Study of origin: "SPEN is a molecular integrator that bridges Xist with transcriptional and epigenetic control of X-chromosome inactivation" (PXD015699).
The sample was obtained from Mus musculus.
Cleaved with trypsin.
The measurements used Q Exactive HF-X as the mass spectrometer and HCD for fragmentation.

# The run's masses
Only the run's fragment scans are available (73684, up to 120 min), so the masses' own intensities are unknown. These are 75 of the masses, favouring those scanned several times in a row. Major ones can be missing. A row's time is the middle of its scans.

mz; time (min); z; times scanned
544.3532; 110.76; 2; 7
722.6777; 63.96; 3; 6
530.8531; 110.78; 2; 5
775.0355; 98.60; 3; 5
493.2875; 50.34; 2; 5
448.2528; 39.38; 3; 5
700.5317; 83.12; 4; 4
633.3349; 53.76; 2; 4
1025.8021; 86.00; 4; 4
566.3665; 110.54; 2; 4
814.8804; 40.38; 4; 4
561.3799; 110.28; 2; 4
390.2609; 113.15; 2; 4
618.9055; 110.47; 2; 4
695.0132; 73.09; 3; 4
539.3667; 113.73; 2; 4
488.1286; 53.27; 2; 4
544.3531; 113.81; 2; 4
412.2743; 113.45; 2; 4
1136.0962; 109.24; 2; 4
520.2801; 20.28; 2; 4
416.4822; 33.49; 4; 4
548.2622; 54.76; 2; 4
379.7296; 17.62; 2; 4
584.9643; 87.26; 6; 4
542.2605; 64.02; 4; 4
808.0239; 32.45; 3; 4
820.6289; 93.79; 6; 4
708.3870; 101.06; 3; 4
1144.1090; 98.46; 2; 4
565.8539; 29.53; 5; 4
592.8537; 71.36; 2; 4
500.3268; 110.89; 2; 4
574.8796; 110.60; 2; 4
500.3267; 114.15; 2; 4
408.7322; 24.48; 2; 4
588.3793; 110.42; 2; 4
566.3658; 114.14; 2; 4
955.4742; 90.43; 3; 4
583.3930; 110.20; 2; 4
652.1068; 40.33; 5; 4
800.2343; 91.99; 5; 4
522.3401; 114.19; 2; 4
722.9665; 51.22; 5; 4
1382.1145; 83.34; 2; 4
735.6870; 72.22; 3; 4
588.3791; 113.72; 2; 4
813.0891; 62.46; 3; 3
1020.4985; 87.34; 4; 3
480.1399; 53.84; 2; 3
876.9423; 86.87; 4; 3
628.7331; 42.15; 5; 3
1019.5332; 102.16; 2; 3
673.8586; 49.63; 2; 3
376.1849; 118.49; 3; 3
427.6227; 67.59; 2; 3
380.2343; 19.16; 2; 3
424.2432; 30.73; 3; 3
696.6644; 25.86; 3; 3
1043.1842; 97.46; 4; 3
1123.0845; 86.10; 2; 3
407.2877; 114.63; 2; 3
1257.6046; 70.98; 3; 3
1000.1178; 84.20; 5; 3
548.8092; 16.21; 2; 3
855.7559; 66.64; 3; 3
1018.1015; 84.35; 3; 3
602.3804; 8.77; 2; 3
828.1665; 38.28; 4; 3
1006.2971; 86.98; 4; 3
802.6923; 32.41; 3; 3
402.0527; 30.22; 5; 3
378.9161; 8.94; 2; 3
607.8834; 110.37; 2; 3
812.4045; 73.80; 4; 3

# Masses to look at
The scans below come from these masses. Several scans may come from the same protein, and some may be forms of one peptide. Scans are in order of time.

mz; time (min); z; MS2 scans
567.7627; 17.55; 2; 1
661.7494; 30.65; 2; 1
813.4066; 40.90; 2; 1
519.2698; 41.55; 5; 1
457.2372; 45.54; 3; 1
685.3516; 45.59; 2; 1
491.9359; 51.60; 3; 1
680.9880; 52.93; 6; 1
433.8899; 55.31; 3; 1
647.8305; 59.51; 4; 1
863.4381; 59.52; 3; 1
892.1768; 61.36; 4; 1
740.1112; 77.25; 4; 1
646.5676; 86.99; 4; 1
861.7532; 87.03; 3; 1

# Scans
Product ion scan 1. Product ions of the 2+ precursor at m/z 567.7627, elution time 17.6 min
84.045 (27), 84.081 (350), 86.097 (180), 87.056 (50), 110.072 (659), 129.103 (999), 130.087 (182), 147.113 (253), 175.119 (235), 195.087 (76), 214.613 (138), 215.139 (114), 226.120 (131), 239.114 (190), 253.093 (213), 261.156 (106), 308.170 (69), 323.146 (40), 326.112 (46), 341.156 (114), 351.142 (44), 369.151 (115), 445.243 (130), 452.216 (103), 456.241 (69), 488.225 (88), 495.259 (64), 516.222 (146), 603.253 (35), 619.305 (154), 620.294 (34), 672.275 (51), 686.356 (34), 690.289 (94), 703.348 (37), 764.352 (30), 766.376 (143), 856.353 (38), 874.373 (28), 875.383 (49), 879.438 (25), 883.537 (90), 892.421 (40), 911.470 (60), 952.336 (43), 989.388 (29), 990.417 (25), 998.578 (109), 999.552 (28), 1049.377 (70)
Fragment ions: 129.103 y1-H2O; 110.072 imm H; 84.081 imm K-NH3; 147.113 y1; 130.087 y1-NH3; 619.305 y6; 516.222 b5; 766.376 y7; 445.243 y4; 369.151 b4; 341.156 a4; 261.156 y2; 452.216 y8²⁺; 690.289 b7; 488.225 a5; 672.275 b7-H2O; 87.056 imm N; 351.142 b4-H2O; 856.353 b9-H2O; 603.253 b6; 874.373 b9
Assignment: SGSHFSSPSNK
Estimated confidence: 0.99
From: Histone-lysine N-methyltransferase SETD2 (Setd2, E9Q5F9)

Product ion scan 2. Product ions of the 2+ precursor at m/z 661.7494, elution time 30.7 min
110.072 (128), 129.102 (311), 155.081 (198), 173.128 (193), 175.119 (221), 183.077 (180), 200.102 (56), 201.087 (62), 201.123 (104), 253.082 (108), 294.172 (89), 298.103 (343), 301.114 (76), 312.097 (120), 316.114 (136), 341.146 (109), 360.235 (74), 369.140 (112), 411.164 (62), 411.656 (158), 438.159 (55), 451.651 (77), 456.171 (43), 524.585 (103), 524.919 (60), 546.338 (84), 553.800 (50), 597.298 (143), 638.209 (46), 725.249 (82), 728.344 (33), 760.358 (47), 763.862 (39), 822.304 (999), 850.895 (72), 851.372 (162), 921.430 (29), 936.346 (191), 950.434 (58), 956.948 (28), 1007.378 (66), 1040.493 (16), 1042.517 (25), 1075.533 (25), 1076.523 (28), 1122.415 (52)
Fragment ions: 822.304 y8; 298.103 b3-H2O; 175.119 y1; 936.346 y9; 183.077 b2-H2O; 411.656 y8²⁺; 316.114 b3; 369.140 b4-H2O; 725.249 y7; 301.114 internal DAN; 1007.378 y10; 201.087 b2; 1122.415 y11
Assignment: EADANPS[Dehydrated]CAGM[Oxidation]CR
Estimated confidence: 0.60
From: Nuclear pore complex protein Nup85 (Nup85, Q8R480), if the peptide is right

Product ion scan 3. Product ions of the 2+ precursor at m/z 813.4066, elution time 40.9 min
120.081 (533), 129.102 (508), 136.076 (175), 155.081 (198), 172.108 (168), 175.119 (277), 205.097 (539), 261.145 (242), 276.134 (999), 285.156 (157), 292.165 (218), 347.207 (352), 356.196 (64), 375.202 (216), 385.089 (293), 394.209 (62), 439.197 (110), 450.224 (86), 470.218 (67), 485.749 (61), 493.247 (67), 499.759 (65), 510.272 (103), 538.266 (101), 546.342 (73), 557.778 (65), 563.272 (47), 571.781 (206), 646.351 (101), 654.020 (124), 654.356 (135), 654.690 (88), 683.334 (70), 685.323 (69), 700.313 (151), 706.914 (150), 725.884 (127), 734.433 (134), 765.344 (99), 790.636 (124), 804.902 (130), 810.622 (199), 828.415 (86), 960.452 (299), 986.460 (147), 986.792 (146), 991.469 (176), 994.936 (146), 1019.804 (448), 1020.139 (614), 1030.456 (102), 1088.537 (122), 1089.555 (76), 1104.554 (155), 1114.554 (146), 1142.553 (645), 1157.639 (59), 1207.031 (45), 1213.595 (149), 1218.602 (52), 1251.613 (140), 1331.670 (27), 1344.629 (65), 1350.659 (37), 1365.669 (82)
Fragment ions: 276.134 b3; 205.097 b2; 120.081 imm F; 347.207 a4; 960.452 y8; 261.145 y2; 375.202 b4; 136.076 imm Y; 700.313 internal PKEDTE; 1251.613 y10; 1088.537 y9; 510.272 a5; 538.266 b5; 1365.669 b12; 683.334 b12²⁺
Assignment: FGAVYKPKEDTELE
Estimated confidence: 0.90
From: Histone-lysine N-methyltransferase SETD2 (Setd2, E9Q5F9)

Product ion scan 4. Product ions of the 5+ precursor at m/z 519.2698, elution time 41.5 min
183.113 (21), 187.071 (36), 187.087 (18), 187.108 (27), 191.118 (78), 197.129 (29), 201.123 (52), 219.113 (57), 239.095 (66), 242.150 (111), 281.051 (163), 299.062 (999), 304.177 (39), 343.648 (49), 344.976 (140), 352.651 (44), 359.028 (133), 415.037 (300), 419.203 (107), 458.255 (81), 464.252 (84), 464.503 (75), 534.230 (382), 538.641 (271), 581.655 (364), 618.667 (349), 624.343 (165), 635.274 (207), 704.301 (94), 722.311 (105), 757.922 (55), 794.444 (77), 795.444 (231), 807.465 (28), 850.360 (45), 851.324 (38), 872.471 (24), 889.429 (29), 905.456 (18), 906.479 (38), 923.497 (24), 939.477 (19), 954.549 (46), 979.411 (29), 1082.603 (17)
Fragment ions: no assignments
Assignment: not identified

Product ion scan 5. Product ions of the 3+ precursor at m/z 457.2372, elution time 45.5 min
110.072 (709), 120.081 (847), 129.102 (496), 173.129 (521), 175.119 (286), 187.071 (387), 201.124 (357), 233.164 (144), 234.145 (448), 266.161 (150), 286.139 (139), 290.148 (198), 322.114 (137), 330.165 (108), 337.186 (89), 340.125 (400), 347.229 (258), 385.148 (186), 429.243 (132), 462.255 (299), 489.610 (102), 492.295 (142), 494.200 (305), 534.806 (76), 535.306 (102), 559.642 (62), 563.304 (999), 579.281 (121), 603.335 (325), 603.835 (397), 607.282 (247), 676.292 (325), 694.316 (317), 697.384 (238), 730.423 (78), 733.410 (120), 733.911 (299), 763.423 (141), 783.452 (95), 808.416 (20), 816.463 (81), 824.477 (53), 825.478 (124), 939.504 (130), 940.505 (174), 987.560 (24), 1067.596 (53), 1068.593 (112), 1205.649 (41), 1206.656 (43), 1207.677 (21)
Fragment ions: 563.304 y5; 110.072 imm H; 129.102 y1-H2O; 234.145 y2; 340.125 b3; 694.316 b7; 494.200 b5; 462.255 y4; 347.229 y3; 607.282 b6; 763.423 y7; 322.114 b3-H2O; 330.165 internal ITD
Assignment: SDHPGISITDLSK
Estimated confidence: 0.99
From: FACT complex subunit SSRP1 (Ssrp1, Q08943)

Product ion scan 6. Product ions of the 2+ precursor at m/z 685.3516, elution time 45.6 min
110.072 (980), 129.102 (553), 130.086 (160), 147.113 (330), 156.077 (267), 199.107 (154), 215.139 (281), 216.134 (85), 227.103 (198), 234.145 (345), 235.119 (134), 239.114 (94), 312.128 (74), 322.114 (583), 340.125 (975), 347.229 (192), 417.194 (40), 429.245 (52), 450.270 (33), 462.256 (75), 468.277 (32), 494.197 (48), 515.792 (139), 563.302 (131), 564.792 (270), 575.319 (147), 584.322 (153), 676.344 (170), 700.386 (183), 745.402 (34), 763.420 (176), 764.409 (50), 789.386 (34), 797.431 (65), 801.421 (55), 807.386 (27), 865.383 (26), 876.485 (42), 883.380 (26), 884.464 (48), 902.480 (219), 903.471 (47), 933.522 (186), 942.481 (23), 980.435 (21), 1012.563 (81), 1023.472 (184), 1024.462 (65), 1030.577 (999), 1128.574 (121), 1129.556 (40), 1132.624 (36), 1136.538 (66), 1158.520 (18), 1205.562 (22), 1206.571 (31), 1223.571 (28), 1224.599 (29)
The same neutral mass as scan 5, in a different charge state and at about the same time. Shared peaks include scan 5's b3, b5, y2, y3, y4, y5 and y7.
Fragment ions: 1030.577 y10; 110.072 imm H; 340.125 b3; 322.114 b3-H2O; 129.102 y1-H2O; 234.145 y2; 147.113 y1; 215.139 internal IT; 347.229 y3; 933.522 y9; 1023.472 b10; 763.420 y7; 676.344 precursor-H2O²⁺; 130.086 y1-NH3; 584.322 y11²⁺; 575.319 y11-H2O²⁺; 515.792 y10²⁺; 235.119 internal HP; 563.302 y5; 216.134 y2-H2O; 1012.563 y10-H2O; 462.256 y4; 312.128 a3; 494.197 b5; 789.386 b8-H2O; 745.402 y7-H2O; 468.277 internal PGISI
Assignment: SDHPGISITDLSK
Estimated confidence: 0.99
From: FACT complex subunit SSRP1 (Ssrp1, Q08943)

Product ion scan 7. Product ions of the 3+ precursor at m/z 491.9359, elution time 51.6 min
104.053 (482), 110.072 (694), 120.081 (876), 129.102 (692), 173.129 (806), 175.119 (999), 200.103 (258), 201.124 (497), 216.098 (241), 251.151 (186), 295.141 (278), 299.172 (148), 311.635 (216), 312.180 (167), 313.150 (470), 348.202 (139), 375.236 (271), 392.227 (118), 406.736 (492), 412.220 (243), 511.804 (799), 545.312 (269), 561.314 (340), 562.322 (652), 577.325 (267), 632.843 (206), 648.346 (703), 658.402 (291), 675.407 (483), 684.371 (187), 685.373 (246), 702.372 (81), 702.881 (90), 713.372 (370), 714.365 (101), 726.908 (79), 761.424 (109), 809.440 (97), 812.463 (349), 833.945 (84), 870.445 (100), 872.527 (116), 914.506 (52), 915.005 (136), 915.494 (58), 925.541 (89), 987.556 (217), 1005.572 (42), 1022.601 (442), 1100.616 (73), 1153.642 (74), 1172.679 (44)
Fragment ions: 175.119 y1; 648.346 y5; 713.372 b7; 561.314 y4; 375.236 y3; 545.312 y10²⁺; 685.373 a7; 216.098 internal GSA; 761.424 y6; 809.440 b8-NH3
Assignment: NNRLGSALSWSIR
Estimated confidence: 0.99
From: Nuclear pore complex protein Nup85 (Nup85, Q8R480)
Apparently also in the isolation window: LSPSQVAQMPLHLHLHR/4 at m/z 491.77, with 201.124 b2; 312.180 y2; 562.322 y4; 675.407 y5; 812.463 y6; 1022.601 y8; 1153.642 y9

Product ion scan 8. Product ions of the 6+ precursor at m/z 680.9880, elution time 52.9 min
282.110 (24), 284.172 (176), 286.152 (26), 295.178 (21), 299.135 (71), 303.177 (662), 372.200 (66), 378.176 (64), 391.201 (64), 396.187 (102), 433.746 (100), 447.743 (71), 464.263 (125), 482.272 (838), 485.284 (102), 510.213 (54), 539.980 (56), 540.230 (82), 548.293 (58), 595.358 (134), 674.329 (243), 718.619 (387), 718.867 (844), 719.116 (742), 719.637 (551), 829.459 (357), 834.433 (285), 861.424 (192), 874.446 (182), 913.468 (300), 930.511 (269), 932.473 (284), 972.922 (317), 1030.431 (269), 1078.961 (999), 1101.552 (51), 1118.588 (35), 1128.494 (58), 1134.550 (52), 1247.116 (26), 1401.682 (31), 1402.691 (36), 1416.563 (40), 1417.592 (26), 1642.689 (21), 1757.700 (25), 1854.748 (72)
Fragment ions: 1078.961 y17²⁺; 303.177 y2; 719.637 y17³⁺; 972.922 y15²⁺; 913.468 b18²⁺; 1030.431 y16²⁺; 447.743 b10²⁺; 372.200 b4; 391.201 b9²⁺; 548.293 b6-H2O; 1128.494 y18²⁺; 286.152 y2-NH3
Assignment: SAGRPPGTGLAYDRIQGQVPDSLTDDREEEEHWDQR
Estimated confidence: 0.90
From: Histone-lysine N-methyltransferase SETD2 (Setd2, E9Q5F9)

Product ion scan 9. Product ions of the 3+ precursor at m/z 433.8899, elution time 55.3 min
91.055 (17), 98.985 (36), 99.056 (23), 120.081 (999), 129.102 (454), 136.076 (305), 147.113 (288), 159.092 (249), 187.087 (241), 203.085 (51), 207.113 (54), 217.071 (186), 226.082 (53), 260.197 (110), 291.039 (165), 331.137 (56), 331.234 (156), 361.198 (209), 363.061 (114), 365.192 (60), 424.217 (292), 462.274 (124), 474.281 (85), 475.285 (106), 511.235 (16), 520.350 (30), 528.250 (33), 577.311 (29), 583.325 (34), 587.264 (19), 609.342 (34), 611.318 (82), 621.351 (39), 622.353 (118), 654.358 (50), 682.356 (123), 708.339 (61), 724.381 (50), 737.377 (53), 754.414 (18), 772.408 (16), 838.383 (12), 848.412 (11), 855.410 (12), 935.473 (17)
Fragment ions: 120.081 imm F; 129.102 y1-H2O; 136.076 imm Y; 147.113 y1; 331.234 y3; 462.274 y4; 260.197 y2; 365.192 b3; 203.085 internal MA; 609.342 y5; 935.473 y7; 772.408 y6; 511.235 b4-NH3; 838.383 b6
Assignment: NIHYYFMALK
Estimated confidence: 0.99
From: Histone-lysine N-methyltransferase SETD2 (Setd2, E9Q5F9)

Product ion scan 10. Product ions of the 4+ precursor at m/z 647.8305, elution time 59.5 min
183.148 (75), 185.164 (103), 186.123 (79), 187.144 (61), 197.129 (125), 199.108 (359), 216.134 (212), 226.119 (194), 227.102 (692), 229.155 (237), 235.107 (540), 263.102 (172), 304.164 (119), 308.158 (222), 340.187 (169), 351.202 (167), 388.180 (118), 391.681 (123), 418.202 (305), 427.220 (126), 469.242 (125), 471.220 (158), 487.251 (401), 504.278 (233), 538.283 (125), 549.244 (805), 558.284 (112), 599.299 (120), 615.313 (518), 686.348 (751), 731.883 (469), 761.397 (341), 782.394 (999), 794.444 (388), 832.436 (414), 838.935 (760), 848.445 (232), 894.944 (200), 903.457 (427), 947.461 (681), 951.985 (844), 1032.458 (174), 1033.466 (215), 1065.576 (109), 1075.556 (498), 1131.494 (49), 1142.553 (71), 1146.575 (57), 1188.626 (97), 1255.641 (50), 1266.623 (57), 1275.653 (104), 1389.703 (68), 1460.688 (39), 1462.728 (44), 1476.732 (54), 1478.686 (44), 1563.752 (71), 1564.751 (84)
Fragment ions: 782.394 y14²⁺; 951.985 y17²⁺; 549.244 y4; 838.935 y15²⁺; 686.348 b7; 227.102 b2-NH3; 947.461 y8; 615.313 b6; 1075.556 y9; 903.457 y16²⁺; 832.436 y7; 487.251 b5; 761.397 y6; 418.202 y3; 308.158 b6²⁺; 216.134 a2; 894.944 y16-NH3²⁺; 226.119 b2-H2O; 340.187 internal PEI; 427.220 internal PEIS; 538.283 y9²⁺; 469.242 b5-H2O; 304.164 y2; 388.180 b4; 1275.653 y11; 1188.626 y10; 186.123 internal KG; 1389.703 y12; 1476.732 y13
Assignment: DKGSVQAPEISSNSIKDALVMNER
Estimated confidence: 0.99
From: Histone-lysine N-methyltransferase SETD2 (Setd2, E9Q5F9)

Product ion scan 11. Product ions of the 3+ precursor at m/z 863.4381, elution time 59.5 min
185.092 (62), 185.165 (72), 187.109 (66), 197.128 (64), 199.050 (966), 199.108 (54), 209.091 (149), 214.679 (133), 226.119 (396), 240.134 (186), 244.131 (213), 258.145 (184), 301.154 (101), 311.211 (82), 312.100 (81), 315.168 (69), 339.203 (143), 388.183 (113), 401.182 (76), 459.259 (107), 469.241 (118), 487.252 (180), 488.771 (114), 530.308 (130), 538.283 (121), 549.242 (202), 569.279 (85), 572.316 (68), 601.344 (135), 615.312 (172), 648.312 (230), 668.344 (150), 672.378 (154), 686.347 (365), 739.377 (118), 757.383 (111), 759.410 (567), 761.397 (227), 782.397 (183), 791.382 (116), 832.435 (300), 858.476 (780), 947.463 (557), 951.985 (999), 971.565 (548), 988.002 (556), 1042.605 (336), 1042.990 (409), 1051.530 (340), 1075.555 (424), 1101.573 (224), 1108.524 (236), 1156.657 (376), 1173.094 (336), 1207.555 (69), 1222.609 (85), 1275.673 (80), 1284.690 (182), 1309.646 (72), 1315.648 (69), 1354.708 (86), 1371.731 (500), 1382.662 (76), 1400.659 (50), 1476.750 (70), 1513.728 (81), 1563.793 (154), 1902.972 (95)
Same neutral mass as scan 10, at another charge and at about the same time. The peaks in common include scan 10's y7, y8, y9, y9²⁺, y11, y13, y14²⁺ and y17²⁺.
Fragment ions: 951.985 y17²⁺; 947.463 y8; 1075.555 y9; 226.119 b2-H2O; 686.347 b7; 1051.530 y19²⁺; 1173.094 y22²⁺; 832.435 y7; 648.312 y5; 761.397 y6; 244.131 b2; 549.242 y4; 782.397 y14²⁺; 487.252 b5; 615.312 b6; 1563.793 y14; 668.344 b7-H2O; 538.283 y9²⁺; 469.241 b5-H2O; 388.183 b4; 757.383 b15²⁺; 459.259 a5; 301.154 b3; 1902.972 y17; 1513.728 b15; 1275.673 y11; 1382.662 b14-H2O; 401.182 y3-NH3; 1476.750 y13; 315.168 internal SVQ; 187.109 internal SV; 1400.659 b14
Assignment: DKGSVQAPEISSNSIKDALVMNER
Estimated confidence: 0.99
From: Histone-lysine N-methyltransferase SETD2 (Setd2, E9Q5F9)

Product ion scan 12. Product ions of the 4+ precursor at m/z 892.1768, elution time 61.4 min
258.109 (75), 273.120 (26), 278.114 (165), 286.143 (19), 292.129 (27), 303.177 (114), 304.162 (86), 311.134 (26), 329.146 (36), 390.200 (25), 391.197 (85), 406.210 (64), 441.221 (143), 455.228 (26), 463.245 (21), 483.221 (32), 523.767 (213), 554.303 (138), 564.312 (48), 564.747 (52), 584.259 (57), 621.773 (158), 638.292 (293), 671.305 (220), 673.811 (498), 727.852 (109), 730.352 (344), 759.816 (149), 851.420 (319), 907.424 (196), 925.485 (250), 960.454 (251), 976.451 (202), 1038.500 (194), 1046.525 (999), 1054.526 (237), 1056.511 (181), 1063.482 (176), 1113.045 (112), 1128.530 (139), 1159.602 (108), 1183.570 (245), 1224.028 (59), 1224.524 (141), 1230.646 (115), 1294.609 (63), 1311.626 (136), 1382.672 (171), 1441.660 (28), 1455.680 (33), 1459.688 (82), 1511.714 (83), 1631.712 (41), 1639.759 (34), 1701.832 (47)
Fragment ions: 851.420 y23³⁺; 925.485 y8; 1183.570 y10; 1054.526 y9; 671.305 b11²⁺; 907.424 b16²⁺; 1056.511 y19²⁺; 1382.672 y12; 621.773 b10²⁺; 441.221 y3; 1224.524 b10-H2O; 554.303 y4; 1311.626 y11; 1113.045 y20²⁺; 727.852 b12²⁺; 304.162 y2; 1511.714 y13; 1294.609 y11-NH3; 564.747 b9²⁺; 329.146 internal QEA; 1639.759 y14; 292.129 b3; 273.120 internal SGQ; 311.134 internal QEA-H2O; 463.245 y8²⁺
Assignment: GFSWENRHNNVLSGQSLQEAQEEGNSILHER
Estimated confidence: 0.99
From: Histone-lysine N-methyltransferase SETD2 (Setd2, E9Q5F9)

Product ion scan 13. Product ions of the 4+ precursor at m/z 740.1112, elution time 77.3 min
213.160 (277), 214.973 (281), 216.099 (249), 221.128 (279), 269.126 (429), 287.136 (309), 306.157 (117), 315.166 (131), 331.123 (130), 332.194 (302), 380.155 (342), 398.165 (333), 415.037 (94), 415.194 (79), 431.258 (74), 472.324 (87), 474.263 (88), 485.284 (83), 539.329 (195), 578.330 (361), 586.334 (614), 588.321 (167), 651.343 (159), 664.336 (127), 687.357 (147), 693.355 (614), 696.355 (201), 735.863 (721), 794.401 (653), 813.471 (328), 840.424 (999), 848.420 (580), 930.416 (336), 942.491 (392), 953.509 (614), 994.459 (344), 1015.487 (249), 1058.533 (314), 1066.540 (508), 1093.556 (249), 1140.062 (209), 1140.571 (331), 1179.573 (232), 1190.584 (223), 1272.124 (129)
Fragment ions: 840.424 y7; 735.863 precursor-NH3⁴⁺; 953.509 y8; 693.355 y6; 848.420 y21³⁺; 1066.540 y18²⁺; 269.126 b3-H2O; 578.330 y5; 994.459 b17-NH3²⁺; 930.416 b16-NH3²⁺; 398.165 b4-NH3; 1140.571 y19²⁺ M+1; 287.136 b3; 332.194 y3; 1190.584 y20²⁺; 1140.062 y19²⁺; 651.343 y11²⁺; 315.166 y3-NH3; 1272.124 y21²⁺; 415.194 b4; 431.258 y4
Assignment: QGTQYTFSSIEREEYGKLFDFVNAK
Estimated confidence: 0.99
From: FACT complex subunit SSRP1 (Ssrp1, Q08943)

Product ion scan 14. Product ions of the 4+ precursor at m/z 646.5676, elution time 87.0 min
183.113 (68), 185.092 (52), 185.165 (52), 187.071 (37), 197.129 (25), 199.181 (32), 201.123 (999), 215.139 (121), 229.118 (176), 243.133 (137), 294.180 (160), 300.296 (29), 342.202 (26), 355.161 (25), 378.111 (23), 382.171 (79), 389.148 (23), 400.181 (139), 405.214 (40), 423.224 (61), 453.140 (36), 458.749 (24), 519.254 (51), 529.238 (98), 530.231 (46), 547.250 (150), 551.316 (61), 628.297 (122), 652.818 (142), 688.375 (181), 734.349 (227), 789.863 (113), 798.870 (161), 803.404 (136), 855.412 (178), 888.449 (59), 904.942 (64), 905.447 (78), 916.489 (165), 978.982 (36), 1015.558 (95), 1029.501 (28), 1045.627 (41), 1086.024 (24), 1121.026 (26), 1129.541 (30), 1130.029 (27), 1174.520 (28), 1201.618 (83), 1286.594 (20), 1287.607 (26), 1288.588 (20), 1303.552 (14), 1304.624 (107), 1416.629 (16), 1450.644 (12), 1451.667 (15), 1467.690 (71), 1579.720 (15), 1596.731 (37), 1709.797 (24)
Fragment ions: 201.123 a2; 734.349 y12²⁺; 688.375 y5; 855.412 y14²⁺; 229.118 b2; 916.489 y7; 798.870 y13²⁺; 294.180 y2; 547.250 internal PSNTF; 652.818 y11²⁺; 400.181 internal PSNT; 243.133 internal LE; 803.404 y6; 628.297 b6; 215.139 internal LE-CO; 789.863 y13-H2O²⁺; 1304.624 y11; 1015.558 y8; 1201.618 y10; 905.447 y15²⁺ M+1; 1467.690 y12; 904.942 y15²⁺; 551.316 y4; 423.224 y3; 185.092 internal PS; 405.214 y3-H2O; 187.071 internal GE; 1596.731 y13; 453.140 internal EYCG; 1129.541 y19²⁺; 1121.026 y19-NH3²⁺; 1287.607 y11-NH3; 342.202 internal VLE; 1086.024 y18²⁺; 458.749 y7²⁺; 389.148 internal CGEV; 1579.720 y13-NH3
Assignment: DLPSNTFVLEYCGEVLDHKEFK
Estimated confidence: 0.99
From: Histone-lysine N-methyltransferase SETD2 (Setd2, E9Q5F9)

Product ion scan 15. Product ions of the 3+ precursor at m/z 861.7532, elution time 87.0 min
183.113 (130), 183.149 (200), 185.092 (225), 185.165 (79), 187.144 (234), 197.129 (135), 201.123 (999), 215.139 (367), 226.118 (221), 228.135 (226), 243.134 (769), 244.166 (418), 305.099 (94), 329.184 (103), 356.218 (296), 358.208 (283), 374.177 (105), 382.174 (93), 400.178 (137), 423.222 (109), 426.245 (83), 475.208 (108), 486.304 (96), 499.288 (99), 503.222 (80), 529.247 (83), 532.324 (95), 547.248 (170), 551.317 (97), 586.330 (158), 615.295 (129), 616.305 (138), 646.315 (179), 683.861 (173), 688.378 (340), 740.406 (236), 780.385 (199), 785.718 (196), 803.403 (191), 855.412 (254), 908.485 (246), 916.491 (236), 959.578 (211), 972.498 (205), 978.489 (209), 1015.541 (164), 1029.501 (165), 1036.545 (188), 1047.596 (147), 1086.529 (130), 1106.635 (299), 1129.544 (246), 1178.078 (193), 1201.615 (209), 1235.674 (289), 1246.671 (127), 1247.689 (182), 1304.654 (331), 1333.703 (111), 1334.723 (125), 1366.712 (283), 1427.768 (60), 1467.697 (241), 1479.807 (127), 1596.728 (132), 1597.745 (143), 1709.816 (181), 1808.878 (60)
The same neutral mass as scan 14, in a different charge state and at about the same time. Shared peaks include that scan's y6, y7, y8, y10, y12, y13, y14²⁺ and y19²⁺.
Fragment ions: 201.123 a2; 688.378 y5; 1304.654 y11; 855.412 y14²⁺; 1129.544 y19²⁺; 1467.697 y12; 916.491 y7; 978.489 y16²⁺; 1201.615 y10; 785.718 y20³⁺; 1178.078 y20²⁺; 803.403 y6; 1709.816 y14; 646.315 internal PSNTFV; 547.248 internal PSNTF; 1015.541 y8; 1596.728 y13; 423.222 y3; 551.317 y4; 1808.878 y15
Assignment: DLPSNTFVLEYCGEVLDHKEFK
Estimated confidence: 0.99
From: Histone-lysine N-methyltransferase SETD2 (Setd2, E9Q5F9)
Apparently also in the isolation window: LEIMEFVNFLKNPK/2 at m/z 861.47, with 243.134 b2; 244.166 y2; 356.218 b3; 358.208 y3; 486.304 y4; 1106.635 y9; 1235.674 y10; 1366.712 y11; 1479.807 y12

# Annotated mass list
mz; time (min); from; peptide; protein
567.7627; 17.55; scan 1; SGSHFSSPSNK; Setd2
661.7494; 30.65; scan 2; EADANPS[Dehydrated]CAGM[Oxidation]CR (uncertain); Nup85, if the peptide is right
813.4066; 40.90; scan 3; FGAVYKPKEDTELE; Setd2
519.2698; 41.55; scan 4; unknown; -
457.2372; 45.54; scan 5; SDHPGISITDLSK; Ssrp1
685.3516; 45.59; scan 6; SDHPGISITDLSK; Ssrp1
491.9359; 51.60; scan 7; NNRLGSALSWSIR; Nup85
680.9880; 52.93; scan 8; SAGRPPGTGLAYDRIQGQVPDSLTDDREEEEHWDQR; Setd2
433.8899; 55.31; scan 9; NIHYYFMALK; Setd2
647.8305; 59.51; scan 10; DKGSVQAPEISSNSIKDALVMNER; Setd2
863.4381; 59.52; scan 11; DKGSVQAPEISSNSIKDALVMNER; Setd2
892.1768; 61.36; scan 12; GFSWENRHNNVLSGQSLQEAQEEGNSILHER; Setd2
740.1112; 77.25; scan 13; QGTQYTFSSIEREEYGKLFDFVNAK; Ssrp1
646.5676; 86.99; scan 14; DLPSNTFVLEYCGEVLDHKEFK; Setd2
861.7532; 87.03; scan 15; DLPSNTFVLEYCGEVLDHKEFK; Setd2

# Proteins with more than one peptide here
- Scans 1, 3, 8, 9, 10, 11, 12, 14 and 15: 7 peptides of Histone-lysine N-methyltransferase SETD2 (Setd2, E9Q5F9). These scans cover residues 924-954, 1284-1330, 1337-1360, 1543-1564, 1575-1584 and 2524-2537 of its 2537 residues.
- Scans 5, 6 and 13: 2 peptides of FACT complex subunit SSRP1 (Ssrp1, Q08943). These scans cover residues 397-421 and 567-579 of its 708 residues.